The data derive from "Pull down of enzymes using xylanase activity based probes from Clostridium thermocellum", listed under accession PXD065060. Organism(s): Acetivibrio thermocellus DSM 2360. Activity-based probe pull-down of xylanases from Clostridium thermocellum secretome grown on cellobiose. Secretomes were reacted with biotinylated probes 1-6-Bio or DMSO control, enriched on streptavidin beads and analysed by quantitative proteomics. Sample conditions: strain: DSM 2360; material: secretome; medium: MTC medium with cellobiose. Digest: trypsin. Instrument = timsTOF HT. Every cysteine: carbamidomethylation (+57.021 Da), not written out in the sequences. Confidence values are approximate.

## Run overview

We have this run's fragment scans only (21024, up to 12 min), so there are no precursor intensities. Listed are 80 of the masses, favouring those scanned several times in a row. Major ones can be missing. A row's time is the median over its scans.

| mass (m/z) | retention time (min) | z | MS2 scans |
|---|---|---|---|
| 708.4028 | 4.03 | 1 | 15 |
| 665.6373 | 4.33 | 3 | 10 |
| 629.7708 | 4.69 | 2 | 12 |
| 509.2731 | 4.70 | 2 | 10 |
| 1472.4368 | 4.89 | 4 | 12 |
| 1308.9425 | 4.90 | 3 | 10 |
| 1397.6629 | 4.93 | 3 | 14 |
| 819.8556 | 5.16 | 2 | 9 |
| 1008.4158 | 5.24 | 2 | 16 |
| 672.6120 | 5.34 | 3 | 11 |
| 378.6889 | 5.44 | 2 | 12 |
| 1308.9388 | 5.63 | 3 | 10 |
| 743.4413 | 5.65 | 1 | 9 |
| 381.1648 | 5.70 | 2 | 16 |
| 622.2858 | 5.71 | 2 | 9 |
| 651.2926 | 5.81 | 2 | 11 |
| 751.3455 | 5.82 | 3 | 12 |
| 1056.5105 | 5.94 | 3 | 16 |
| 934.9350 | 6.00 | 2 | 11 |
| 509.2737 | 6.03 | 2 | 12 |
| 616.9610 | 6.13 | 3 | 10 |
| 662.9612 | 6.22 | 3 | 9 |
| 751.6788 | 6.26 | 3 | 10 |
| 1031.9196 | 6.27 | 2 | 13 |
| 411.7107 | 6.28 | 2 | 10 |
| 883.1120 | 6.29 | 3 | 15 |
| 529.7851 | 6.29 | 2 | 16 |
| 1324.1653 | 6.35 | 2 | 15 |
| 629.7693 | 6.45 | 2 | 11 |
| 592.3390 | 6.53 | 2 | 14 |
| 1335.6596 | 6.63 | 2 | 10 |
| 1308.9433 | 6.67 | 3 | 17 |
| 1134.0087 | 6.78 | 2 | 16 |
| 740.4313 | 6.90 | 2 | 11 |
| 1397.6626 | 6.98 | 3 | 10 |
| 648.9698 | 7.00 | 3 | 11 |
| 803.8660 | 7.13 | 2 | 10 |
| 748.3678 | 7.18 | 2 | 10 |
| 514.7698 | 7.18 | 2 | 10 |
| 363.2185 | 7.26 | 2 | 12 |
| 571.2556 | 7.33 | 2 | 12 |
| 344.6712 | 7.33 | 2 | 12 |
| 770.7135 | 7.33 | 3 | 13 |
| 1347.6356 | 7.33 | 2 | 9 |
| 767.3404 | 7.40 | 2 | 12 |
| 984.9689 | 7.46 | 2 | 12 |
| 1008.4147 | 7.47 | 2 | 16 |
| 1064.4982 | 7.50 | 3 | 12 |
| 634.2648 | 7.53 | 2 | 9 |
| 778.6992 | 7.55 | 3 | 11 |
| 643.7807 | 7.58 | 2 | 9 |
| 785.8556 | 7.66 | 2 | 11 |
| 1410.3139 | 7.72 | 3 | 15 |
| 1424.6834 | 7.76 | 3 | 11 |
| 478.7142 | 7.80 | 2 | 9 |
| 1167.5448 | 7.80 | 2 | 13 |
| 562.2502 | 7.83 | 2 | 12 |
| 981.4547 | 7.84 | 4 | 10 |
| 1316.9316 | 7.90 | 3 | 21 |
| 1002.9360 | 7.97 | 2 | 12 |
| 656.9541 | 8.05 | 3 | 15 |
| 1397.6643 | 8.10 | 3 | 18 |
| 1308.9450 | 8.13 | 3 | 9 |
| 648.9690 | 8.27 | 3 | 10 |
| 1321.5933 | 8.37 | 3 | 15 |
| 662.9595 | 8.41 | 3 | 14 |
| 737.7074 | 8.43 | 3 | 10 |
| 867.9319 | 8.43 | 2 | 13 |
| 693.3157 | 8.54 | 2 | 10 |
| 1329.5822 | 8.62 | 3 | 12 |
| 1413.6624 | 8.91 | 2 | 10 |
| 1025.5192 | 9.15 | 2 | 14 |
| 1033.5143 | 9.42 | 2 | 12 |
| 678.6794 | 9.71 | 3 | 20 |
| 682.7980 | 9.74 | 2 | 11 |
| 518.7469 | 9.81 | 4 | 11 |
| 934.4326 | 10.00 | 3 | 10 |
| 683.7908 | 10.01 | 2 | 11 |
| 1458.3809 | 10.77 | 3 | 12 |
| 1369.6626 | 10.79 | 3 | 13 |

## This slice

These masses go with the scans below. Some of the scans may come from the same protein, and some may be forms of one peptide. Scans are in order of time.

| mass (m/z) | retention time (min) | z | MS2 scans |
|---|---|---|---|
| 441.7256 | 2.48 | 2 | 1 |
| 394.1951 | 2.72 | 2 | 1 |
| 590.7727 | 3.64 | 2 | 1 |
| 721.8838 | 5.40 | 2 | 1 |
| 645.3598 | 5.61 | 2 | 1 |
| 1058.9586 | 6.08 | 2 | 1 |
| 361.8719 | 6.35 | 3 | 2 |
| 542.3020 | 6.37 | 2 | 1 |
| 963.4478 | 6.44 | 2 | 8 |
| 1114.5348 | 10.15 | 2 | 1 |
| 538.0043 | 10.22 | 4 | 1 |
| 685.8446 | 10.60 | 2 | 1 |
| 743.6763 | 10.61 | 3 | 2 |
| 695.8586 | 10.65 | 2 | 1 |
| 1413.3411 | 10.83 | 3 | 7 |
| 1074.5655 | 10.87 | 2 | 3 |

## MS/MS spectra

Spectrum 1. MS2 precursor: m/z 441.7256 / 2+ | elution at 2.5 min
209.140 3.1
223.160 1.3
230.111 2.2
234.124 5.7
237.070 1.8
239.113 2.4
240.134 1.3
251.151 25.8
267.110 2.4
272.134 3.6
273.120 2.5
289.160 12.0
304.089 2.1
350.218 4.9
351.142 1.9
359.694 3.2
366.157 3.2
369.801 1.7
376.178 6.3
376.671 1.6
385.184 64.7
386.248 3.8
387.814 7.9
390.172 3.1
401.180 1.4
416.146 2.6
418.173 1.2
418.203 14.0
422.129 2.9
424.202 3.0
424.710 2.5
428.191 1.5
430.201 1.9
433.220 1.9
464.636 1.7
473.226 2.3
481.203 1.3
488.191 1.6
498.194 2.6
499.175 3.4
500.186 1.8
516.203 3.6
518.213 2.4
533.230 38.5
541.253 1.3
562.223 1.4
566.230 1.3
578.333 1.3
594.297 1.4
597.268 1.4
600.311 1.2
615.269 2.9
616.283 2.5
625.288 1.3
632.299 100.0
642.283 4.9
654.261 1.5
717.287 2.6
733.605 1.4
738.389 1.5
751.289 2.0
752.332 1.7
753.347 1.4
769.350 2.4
Rank 1: IHVDENR
Estimated confidence: high, 99%
Protein: Carbohydrate binding family 6 (Cthe_3012, A3DJS9)
Assignments:
mz,ion
289.160,y2+ +NR
418.203,y3+ +E
533.230,y4+ +D
632.299,y5+ +V
769.350,y6+ +H
385.184,y6++
251.151,b2+ +IH
350.218,b3+ +V
594.297,b5+ +DE
272.134,y2-NH3+
401.180,y3-NH3+
516.203,y4-NH3+
615.269,y5-NH3+
752.332,y6-NH3+
376.178,y6-H2O++
376.671,y6-NH3++
223.160,a2+
433.220,prec-NH3++
481.203,internal HVDE

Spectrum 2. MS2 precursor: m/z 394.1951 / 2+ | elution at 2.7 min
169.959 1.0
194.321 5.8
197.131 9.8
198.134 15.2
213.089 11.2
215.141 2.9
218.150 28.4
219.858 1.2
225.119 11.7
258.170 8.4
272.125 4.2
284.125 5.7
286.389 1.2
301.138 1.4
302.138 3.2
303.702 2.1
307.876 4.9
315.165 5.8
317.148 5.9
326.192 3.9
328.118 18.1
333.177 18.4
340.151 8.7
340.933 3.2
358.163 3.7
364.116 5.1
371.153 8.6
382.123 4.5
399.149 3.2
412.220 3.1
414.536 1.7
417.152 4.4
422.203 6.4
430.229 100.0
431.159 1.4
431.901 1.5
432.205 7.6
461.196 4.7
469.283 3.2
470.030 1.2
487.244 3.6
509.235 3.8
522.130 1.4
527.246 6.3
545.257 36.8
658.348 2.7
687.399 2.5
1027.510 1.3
Rank 1: ELDPDAK
Estimated confidence: high, 99%
Protein: Beta-xylanase (Cthe_2590, A3DIL1)
Assignments:
mz,ion
218.150,y2+ +AK
333.177,y3+ +D
430.229,y4+ +P
545.257,y5+ +D
658.348,y6+ +L
358.163,b3+ +ELD
315.165,y3-H2O+
412.220,y4-H2O+
527.246,y5-H2O+
225.119,b2-H2O+
340.151,b3-H2O+
215.141,a2+
213.089,internal DP
284.125,internal PDA
399.149,internal DPDA

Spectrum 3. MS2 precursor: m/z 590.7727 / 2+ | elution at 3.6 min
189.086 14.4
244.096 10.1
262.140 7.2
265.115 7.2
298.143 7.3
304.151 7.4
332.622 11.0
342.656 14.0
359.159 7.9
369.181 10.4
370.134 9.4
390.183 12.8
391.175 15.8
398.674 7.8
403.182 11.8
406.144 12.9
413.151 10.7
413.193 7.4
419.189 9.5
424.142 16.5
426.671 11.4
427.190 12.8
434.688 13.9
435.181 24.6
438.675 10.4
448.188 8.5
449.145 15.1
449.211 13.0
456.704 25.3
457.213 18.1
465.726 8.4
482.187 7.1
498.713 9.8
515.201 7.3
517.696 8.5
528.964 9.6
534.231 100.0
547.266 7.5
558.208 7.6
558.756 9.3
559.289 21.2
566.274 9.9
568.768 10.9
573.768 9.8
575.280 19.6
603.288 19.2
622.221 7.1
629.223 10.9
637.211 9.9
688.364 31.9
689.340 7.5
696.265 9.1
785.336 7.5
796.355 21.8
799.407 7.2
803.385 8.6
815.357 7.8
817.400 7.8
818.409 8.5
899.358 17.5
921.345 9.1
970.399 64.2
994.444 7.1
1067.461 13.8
Rank 1: LPAEEEDSYK
Estimated confidence: fairly high, 90%
Protein: DUF4340 domain-containing protein (Cthe_2709, A3DIX9)
Assignments:
mz,ion
899.358,y7+
970.399,y8+ +A
1067.461,y9+ +P
534.231,y9++

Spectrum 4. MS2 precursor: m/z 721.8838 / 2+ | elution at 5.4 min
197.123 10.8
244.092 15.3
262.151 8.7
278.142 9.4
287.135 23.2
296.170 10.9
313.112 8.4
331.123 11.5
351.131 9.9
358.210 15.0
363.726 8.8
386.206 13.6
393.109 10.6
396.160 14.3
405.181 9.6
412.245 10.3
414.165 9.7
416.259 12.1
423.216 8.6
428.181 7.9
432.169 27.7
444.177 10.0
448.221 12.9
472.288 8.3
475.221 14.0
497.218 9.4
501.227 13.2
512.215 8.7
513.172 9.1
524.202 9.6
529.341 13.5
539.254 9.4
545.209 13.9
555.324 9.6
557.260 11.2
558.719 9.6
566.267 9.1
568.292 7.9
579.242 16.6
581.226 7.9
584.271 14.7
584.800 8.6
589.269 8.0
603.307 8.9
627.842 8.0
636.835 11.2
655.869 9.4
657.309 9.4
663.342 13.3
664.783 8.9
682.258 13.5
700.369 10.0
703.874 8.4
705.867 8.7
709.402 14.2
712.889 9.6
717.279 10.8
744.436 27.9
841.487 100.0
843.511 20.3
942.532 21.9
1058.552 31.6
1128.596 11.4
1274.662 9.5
Rank 1: VASGADTPTNIQLR
Estimated confidence: high, 99%
Protein: endo-1,4-beta-xylanase (Cthe_2972, A3DJP0)
Assignments:
mz,ion
416.259,y3+ +QLR
529.341,y4+ +I
744.436,y6+ +TN
841.487,y7+ +P
942.532,y8+ +T
1128.596,y10+ +AD
636.835,y12++ +SG
386.206,b5+
501.227,b6+ +D
412.245,y7-H2O++
584.800,y11-NH3++
663.342,y13-H2O++
584.271,b7-H2O+
358.210,a5+
244.092,internal GAD
287.135,internal ASGA
331.123,internal SGAD

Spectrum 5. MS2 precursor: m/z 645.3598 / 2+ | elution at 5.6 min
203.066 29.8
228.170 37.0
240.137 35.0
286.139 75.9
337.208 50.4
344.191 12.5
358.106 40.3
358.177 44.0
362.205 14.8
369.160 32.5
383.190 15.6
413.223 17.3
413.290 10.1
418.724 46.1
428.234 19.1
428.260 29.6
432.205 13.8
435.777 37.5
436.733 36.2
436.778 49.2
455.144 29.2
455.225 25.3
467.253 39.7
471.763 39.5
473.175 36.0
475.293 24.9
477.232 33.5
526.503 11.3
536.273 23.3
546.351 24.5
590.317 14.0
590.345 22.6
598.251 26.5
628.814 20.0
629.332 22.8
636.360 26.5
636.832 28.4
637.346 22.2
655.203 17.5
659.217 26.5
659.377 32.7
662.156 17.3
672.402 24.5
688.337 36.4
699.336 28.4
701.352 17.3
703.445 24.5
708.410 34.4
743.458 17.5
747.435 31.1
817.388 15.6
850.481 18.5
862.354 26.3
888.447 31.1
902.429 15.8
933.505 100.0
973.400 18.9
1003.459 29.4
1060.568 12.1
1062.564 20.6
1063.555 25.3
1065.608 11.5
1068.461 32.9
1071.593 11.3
Rank 1: VKEPFVIDQSK
Estimated confidence: high, 98%
Protein: NADH dehydrogenase (Quinone) (Cthe_0429, A3DCI8)
Assignments:
mz,ion
362.205,y3+ +QSK
477.232,y4+ +D
590.317,y5+ +I
418.724,y7++ +FV
933.505,y8+ +P
467.253,y8++
1062.564,y9+ +E
228.170,b2+ +VK
344.191,y3-H2O+
636.360,prec-H2O++

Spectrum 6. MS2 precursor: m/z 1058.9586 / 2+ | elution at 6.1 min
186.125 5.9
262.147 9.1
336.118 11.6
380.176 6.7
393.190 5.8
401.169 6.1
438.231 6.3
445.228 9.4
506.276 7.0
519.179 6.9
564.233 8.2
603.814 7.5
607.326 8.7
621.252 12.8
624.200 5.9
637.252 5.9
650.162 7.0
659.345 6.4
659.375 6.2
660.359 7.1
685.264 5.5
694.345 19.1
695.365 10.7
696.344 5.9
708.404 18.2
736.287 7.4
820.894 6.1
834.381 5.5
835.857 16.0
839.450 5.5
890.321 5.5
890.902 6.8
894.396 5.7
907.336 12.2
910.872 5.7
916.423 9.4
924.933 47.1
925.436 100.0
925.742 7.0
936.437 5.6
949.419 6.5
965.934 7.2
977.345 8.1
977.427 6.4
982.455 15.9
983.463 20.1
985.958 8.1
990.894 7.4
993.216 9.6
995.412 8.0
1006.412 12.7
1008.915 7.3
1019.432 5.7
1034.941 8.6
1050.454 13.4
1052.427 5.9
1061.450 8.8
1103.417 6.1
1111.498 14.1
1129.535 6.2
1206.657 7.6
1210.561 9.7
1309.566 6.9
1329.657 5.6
Rank 1: YGDLN[Deamidated]GDGNVNSTDSTLMSR
Estimated confidence: fairly high, 95%
Protein: Carbohydrate binding family 6 (Cthe_3012, A3DJS9)
Assignments:
mz,ion
262.147,y2+ +SR
393.190,y3+ +M
506.276,y4+ +L
607.326,y5+ +T
694.345,y6+ +S
1111.498,y10+
1210.561,y11+ +V
977.427,y19++
336.118,b3+ +YGD
564.233,b5+ +LN[Deamidated]
621.252,b6+ +G
736.287,b7+ +D
907.336,b9+ +GN
1006.412,b10+ +V
890.321,b9-NH3+
1103.417,b11-NH3+
1050.454,prec-NH3++
401.169,internal GDLN[Deamidated]

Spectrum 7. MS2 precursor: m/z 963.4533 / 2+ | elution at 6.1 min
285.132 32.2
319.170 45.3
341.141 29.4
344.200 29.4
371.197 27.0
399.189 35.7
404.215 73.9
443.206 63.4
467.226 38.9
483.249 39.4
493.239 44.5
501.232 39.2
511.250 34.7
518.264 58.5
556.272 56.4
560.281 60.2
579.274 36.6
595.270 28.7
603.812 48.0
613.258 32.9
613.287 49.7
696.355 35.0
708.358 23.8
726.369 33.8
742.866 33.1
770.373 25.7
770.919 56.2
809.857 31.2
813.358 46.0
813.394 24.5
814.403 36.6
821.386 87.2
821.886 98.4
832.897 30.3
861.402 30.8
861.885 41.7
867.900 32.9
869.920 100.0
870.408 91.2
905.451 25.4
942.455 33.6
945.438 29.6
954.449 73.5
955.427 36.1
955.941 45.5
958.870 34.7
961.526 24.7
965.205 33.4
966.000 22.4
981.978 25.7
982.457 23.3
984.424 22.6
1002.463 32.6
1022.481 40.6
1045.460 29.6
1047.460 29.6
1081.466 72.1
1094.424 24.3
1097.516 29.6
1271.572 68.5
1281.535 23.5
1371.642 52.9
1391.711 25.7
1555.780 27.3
Rank 1: GQDAAIVDHDWTVNEAGK
Estimated confidence: fairly high, 90%
Protein: Beta-xylanase (Cthe_2590, A3DIL1)
Assignments:
mz,ion
404.215,y4+
518.264,y5+ +N
1271.572,y11+
813.394,y15++
556.272,b6+
770.373,b8+ +VD
861.885,b16++
501.232,y5-NH3+
1002.463,y9-NH3+
954.449,prec-H2O++

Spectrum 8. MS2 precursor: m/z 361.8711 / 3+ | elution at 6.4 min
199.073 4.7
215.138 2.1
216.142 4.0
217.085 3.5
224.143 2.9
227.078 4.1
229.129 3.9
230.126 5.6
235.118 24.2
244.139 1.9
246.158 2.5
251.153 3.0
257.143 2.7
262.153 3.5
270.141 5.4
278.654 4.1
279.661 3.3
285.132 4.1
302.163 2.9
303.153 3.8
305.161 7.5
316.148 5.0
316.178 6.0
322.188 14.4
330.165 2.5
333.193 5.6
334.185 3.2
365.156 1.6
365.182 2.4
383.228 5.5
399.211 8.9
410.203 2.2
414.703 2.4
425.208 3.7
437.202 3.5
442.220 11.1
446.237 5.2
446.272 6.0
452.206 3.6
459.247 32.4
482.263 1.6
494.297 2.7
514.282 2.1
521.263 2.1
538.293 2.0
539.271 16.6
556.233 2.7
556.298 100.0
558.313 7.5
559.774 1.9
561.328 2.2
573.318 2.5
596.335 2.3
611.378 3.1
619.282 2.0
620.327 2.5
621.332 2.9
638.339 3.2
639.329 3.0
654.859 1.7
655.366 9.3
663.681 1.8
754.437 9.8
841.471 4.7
Rank 1: LESVVPHFR
Estimated confidence: high, 99%
Protein: Beta-xylanase (Cthe_2590, A3DIL1)
Assignments:
mz,ion
322.188,y2+ +FR
459.247,y3+ +H
230.126,y3++
556.298,y4+ +P
278.654,y4++
655.366,y5+ +V
754.437,y6+ +V
841.471,y7+ +S
330.165,b3+ +LES
305.161,y2-NH3+
442.220,y3-NH3+
539.271,y4-NH3+
270.141,y4-NH3++
638.339,y5-NH3+
446.237,b8-H2O++
215.138,a2+
235.118,internal PH
316.148,internal ESV
334.185,internal VPH
383.228,internal SVVP

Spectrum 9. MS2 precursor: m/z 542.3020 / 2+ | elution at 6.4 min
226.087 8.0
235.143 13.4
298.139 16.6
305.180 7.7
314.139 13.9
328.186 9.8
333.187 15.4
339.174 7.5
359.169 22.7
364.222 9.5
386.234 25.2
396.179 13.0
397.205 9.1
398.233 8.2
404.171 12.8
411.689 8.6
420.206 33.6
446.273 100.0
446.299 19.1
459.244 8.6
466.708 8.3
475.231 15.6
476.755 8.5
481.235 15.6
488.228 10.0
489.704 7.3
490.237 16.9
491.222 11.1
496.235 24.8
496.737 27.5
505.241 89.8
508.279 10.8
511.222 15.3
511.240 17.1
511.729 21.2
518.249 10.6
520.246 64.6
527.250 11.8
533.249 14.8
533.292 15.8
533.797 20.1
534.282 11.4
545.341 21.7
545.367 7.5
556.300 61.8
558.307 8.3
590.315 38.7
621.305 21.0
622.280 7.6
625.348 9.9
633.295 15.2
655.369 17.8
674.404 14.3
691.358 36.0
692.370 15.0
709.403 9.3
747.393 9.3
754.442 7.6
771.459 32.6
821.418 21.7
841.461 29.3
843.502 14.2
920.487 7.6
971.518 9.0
The same neutral mass as scan 8, at another charge and at about the same time. Shared peaks include scan 8's y3+, y4+, y5+, y6+ and y7+.
Rank 1: LESVVPHFR
Estimated confidence: high, 99%
Protein: Beta-xylanase (Cthe_2590, A3DIL1)
Assignments:
mz,ion
459.244,y3+ +HFR
556.300,y4+ +P
655.369,y5+ +V
328.186,y5++
754.442,y6+ +V
841.461,y7+ +S
625.348,b6+
476.755,y8-H2O++
533.292,prec-H2O++
533.797,prec-NH3++
Another precursor seems to contribute: QNAPEVSLVK/2 at m/z 542.80, with y4+ 446.299, y5+ 545.367, y6+ 674.404, y7+ 771.459

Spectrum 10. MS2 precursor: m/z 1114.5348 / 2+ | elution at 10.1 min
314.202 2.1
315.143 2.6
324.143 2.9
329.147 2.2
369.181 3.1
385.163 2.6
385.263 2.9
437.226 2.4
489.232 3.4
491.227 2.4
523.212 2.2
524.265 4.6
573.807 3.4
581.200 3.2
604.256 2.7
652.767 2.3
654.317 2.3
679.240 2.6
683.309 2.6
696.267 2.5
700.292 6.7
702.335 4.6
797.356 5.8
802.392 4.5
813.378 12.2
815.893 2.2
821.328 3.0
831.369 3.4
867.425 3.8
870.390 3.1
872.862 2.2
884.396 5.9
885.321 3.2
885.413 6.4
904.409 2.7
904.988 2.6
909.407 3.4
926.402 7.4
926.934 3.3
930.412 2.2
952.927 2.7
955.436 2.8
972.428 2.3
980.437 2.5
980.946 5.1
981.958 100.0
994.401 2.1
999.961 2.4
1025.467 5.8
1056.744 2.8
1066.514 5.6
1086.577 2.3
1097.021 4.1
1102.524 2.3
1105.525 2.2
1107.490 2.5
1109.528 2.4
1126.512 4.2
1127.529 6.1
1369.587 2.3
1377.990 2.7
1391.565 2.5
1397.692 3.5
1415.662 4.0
Rank 1: EPVYDNIASITVEGSEWYR
Estimated confidence: fairly high, 90%
Protein: Beta-xylanase (Cthe_2590, A3DIL1)
Assignments:
mz,ion
524.265,y3+ +WYR
797.356,y6+ +GSE
926.402,y7+ +E
1025.467,y8+ +V
1126.512,y9+ +T
1397.692,y12+ +ASI
489.232,b4+
604.256,b5+ +D
1102.524,b10+
700.292,b6-H2O+
813.378,b7-H2O+
885.413,b8-NH3+
972.428,b9-NH3+
1105.525,prec-H2O++

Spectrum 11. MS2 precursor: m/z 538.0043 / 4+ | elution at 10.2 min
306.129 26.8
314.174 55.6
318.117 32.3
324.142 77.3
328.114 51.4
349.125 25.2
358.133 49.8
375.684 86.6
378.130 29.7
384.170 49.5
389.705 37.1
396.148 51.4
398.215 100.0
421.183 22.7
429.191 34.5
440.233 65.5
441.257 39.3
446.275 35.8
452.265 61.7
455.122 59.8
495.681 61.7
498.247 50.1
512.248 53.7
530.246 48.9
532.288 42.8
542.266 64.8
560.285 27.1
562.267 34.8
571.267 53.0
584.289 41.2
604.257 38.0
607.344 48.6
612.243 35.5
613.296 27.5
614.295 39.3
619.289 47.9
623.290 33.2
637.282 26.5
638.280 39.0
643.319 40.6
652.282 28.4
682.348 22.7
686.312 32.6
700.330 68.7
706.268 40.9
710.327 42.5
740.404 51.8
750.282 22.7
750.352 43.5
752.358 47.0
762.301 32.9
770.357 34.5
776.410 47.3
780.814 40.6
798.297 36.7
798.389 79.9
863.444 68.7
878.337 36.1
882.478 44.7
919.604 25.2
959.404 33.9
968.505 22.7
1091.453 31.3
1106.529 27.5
Rank 1: FLHWDVNNEMLHGDFFK
Estimated confidence: high, 99%
Protein: Beta-xylanase (Cthe_2590, A3DIL1)
Assignments:
mz,ion
441.257,y3+ +FFK
613.296,y5+ +GD
750.352,y6+ +H
375.684,y6++
863.444,y7+ +L
562.267,y9++ +EM
619.289,y10++ +N
398.215,b3+ +FLH
584.289,b4+ +W
798.389,b6+ +DV
700.330,b11++

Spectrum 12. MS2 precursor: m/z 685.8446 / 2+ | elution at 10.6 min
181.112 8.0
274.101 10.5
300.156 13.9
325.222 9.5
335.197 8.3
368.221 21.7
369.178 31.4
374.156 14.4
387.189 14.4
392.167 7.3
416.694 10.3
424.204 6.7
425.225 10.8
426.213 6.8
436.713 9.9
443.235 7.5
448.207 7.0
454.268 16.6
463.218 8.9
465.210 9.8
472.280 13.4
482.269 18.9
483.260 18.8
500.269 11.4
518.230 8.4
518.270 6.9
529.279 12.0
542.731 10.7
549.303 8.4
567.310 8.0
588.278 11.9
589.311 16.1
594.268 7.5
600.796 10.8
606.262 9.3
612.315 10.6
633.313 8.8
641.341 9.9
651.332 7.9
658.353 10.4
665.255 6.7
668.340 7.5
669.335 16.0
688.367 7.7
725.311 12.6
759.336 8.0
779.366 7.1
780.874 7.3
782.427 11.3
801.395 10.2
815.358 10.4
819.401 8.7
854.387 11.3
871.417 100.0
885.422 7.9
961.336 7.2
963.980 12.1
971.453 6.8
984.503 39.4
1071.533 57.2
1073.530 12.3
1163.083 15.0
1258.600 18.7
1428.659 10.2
Rank 1: LGESIWPYMFK
Estimated confidence: high, 99%
Protein: Beta-xylanase (Cthe_2590, A3DIL1)
Assignments:
mz,ion
425.225,y3+ +MFK
588.278,y4+ +Y
871.417,y6+ +WP
984.503,y7+ +I
1071.533,y8+ +S
600.796,y9++ +E
300.156,b3+ +LGE
387.189,b4+ +S
500.269,b5+ +I
854.387,y6-NH3+
369.178,b4-H2O+
482.269,b5-H2O+
668.340,b6-H2O+
472.280,a5+
274.101,internal GES
392.167,internal PYM

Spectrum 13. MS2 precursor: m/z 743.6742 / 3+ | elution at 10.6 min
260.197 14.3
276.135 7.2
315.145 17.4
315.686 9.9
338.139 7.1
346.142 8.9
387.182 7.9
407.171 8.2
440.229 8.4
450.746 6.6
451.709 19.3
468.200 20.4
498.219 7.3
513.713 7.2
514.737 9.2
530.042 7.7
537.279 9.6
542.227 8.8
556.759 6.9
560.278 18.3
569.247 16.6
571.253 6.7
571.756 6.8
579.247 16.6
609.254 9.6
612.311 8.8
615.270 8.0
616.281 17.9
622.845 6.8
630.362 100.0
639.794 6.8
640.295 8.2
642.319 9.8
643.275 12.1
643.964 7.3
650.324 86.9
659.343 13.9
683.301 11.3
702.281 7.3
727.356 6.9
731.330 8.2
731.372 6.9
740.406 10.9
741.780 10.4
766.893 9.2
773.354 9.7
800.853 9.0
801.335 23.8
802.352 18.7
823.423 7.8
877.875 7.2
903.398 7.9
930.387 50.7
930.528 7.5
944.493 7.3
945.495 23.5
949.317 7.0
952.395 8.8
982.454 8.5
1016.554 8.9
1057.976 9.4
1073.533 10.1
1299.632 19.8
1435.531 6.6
Rank 1: GHCIFWEPEEWQPSWLK
Estimated confidence: high, 99%
Protein: Beta-xylanase (Cthe_2590, A3DIL1)
Assignments:
mz,ion
260.197,y2+ +LK
630.362,y5+ +PSW
315.686,y5++
944.493,y7+ +WQ
1073.533,y8+ +E
537.279,y8++
1299.632,y10+ +PE
650.324,y10++
468.200,b4+
615.270,b5+ +F
801.335,b6+ +W
930.387,b7+ +E
643.275,b10++ +PEE
740.406,y6-H2O+
773.354,a6+
315.145,internal WQ
542.227,internal WEPE

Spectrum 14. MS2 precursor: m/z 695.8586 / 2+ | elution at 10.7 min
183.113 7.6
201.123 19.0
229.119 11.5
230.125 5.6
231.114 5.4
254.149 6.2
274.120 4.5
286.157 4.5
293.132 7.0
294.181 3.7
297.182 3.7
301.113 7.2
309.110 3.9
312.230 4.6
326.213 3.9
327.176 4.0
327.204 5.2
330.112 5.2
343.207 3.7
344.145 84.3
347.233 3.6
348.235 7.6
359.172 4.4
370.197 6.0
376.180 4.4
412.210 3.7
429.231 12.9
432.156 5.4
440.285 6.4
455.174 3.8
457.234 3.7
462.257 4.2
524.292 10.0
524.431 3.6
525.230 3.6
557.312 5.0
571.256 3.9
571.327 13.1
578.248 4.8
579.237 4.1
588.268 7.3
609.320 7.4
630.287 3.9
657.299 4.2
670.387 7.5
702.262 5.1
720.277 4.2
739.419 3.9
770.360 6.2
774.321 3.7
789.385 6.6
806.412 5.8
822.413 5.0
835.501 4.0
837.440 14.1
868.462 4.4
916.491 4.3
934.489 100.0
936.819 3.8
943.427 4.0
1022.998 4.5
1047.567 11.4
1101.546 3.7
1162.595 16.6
Rank 1: DLDLPLDFDSLK
Estimated confidence: high, 99%
Protein: NADH dehydrogenase (Quinone) (Cthe_0429, A3DCI8)
Assignments:
mz,ion
347.233,y3+ +SLK
462.257,y4+ +D
609.320,y5+ +F
837.440,y7+ +LD
934.489,y8+ +P
1047.567,y9+ +L
524.292,y9++
1162.595,y10+ +D
229.119,b2+ +DL
344.145,b3+ +D
457.234,b4+ +L
916.491,y8-H2O+
201.123,a2+
588.268,internal PLDFD

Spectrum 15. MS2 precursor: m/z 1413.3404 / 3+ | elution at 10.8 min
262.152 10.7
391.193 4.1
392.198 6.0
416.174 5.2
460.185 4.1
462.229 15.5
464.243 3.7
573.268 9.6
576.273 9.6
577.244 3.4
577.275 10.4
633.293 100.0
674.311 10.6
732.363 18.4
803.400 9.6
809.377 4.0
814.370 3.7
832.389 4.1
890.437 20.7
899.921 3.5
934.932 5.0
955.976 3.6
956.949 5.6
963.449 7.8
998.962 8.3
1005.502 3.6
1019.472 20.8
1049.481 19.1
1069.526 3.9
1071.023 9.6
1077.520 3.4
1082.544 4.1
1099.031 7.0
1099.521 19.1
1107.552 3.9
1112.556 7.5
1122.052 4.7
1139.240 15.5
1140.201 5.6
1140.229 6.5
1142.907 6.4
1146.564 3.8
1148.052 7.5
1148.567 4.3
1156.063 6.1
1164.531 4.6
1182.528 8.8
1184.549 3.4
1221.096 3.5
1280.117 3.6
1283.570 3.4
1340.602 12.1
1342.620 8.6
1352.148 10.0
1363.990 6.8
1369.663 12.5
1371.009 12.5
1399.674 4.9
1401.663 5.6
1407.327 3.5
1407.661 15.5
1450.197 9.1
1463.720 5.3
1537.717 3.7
Rank 1: YVDWAHSRGYQVWALLSNDFTDSEMTSKFLNNTDAR
Estimated confidence: very low, 35%
Assignments:
mz,ion
462.229,y4+
576.273,y5+ +N
803.400,y7+ +LN
1148.567,y10-NH3+
1407.327,prec-H2O+++
1407.661,prec-NH3+++

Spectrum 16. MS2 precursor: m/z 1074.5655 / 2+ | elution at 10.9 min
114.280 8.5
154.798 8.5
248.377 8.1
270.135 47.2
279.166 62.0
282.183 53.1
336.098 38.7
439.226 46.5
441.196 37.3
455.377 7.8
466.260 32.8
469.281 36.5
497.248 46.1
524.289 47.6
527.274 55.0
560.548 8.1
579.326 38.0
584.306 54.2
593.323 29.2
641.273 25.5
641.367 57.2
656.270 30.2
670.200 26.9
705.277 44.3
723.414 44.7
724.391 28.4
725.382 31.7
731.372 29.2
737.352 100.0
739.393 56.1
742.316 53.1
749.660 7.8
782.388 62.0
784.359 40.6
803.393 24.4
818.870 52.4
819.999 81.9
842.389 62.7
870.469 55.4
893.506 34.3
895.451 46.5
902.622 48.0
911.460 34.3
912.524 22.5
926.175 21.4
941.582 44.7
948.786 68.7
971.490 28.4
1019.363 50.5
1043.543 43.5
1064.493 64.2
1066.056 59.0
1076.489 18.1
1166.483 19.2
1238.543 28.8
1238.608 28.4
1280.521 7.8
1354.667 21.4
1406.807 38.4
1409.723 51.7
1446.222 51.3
Rank 1: LDNLATLGIPIWVTEYDSK
Estimated confidence: low, 60%
Protein: Beta-xylanase (Cthe_2590, A3DIL1), if the peptide is right
Assignments:
mz,ion
641.273,y5+
742.316,y6+ +T
527.274,b5+
1406.807,b13+
439.226,b4-NH3+
723.414,b7-H2O+
724.391,b7-NH3+
893.506,b9-H2O+
1066.056,prec-NH3++

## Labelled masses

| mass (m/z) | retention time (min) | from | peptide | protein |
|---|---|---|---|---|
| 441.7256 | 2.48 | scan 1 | IHVDENR | Carbohydrate binding family 6 (A3DJS9) |
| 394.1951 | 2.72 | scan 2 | ELDPDAK | Beta-xylanase (A3DIL1) |
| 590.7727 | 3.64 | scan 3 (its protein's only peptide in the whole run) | LPAEEEDSYK | DUF4340 domain-containing protein (A3DIX9) (rests on one peptide) |
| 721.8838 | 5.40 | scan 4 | VASGADTPTNIQLR | endo-1,4-beta-xylanase (A3DJP0) |
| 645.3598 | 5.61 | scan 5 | VKEPFVIDQSK | NADH dehydrogenase (Quinone) (A3DCI8) |
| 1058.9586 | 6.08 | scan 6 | YGDLN[Deamidated]GDGNVNSTDSTLMSR | Carbohydrate binding family 6 (A3DJS9) |
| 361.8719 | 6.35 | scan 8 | LESVVPHFR | Beta-xylanase (A3DIL1) |
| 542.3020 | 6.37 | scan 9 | LESVVPHFR | Beta-xylanase (A3DIL1) |
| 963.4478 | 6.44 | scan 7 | GQDAAIVDHDWTVNEAGK | Beta-xylanase (A3DIL1) |
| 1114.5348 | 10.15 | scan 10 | EPVYDNIASITVEGSEWYR | Beta-xylanase (A3DIL1) |
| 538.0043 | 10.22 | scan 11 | FLHWDVNNEMLHGDFFK | Beta-xylanase (A3DIL1) |
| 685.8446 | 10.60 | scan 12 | LGESIWPYMFK | Beta-xylanase (A3DIL1) |
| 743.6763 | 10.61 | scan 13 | GHCIFWEPEEWQPSWLK | Beta-xylanase (A3DIL1) |
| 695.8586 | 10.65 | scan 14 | DLDLPLDFDSLK | NADH dehydrogenase (Quinone) (A3DCI8) |
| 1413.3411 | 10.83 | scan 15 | YVDWAHSRGYQVWALLSNDFTDSEMTSKFLNNTDAR (only a guess) | - |
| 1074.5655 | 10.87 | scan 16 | LDNLATLGIPIWVTEYDSK (uncertain) | Beta-xylanase (A3DIL1), if the peptide is right |

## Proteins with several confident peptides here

- Scans 1 and 6: 2 peptides of Carbohydrate binding family 6 (Cthe_3012, A3DJS9). These scans cover residues 83-89 and 564-583 of its 630 residues.
- Scans 2, 7, 8, 9, 10, 11, 12 and 13: 7 peptides of Beta-xylanase (Cthe_2590, A3DIL1). These scans cover residues 121-139, 291-307, 322-330, 333-349, 352-362, 366-372 and 483-500 of its 639 residues. Scan 16 may belong here too.
- Scans 5 and 14: 2 peptides of NADH dehydrogenase (Quinone) (Cthe_0429, A3DCI8). These scans cover residues 435-446 and 595-605 of its 624 residues.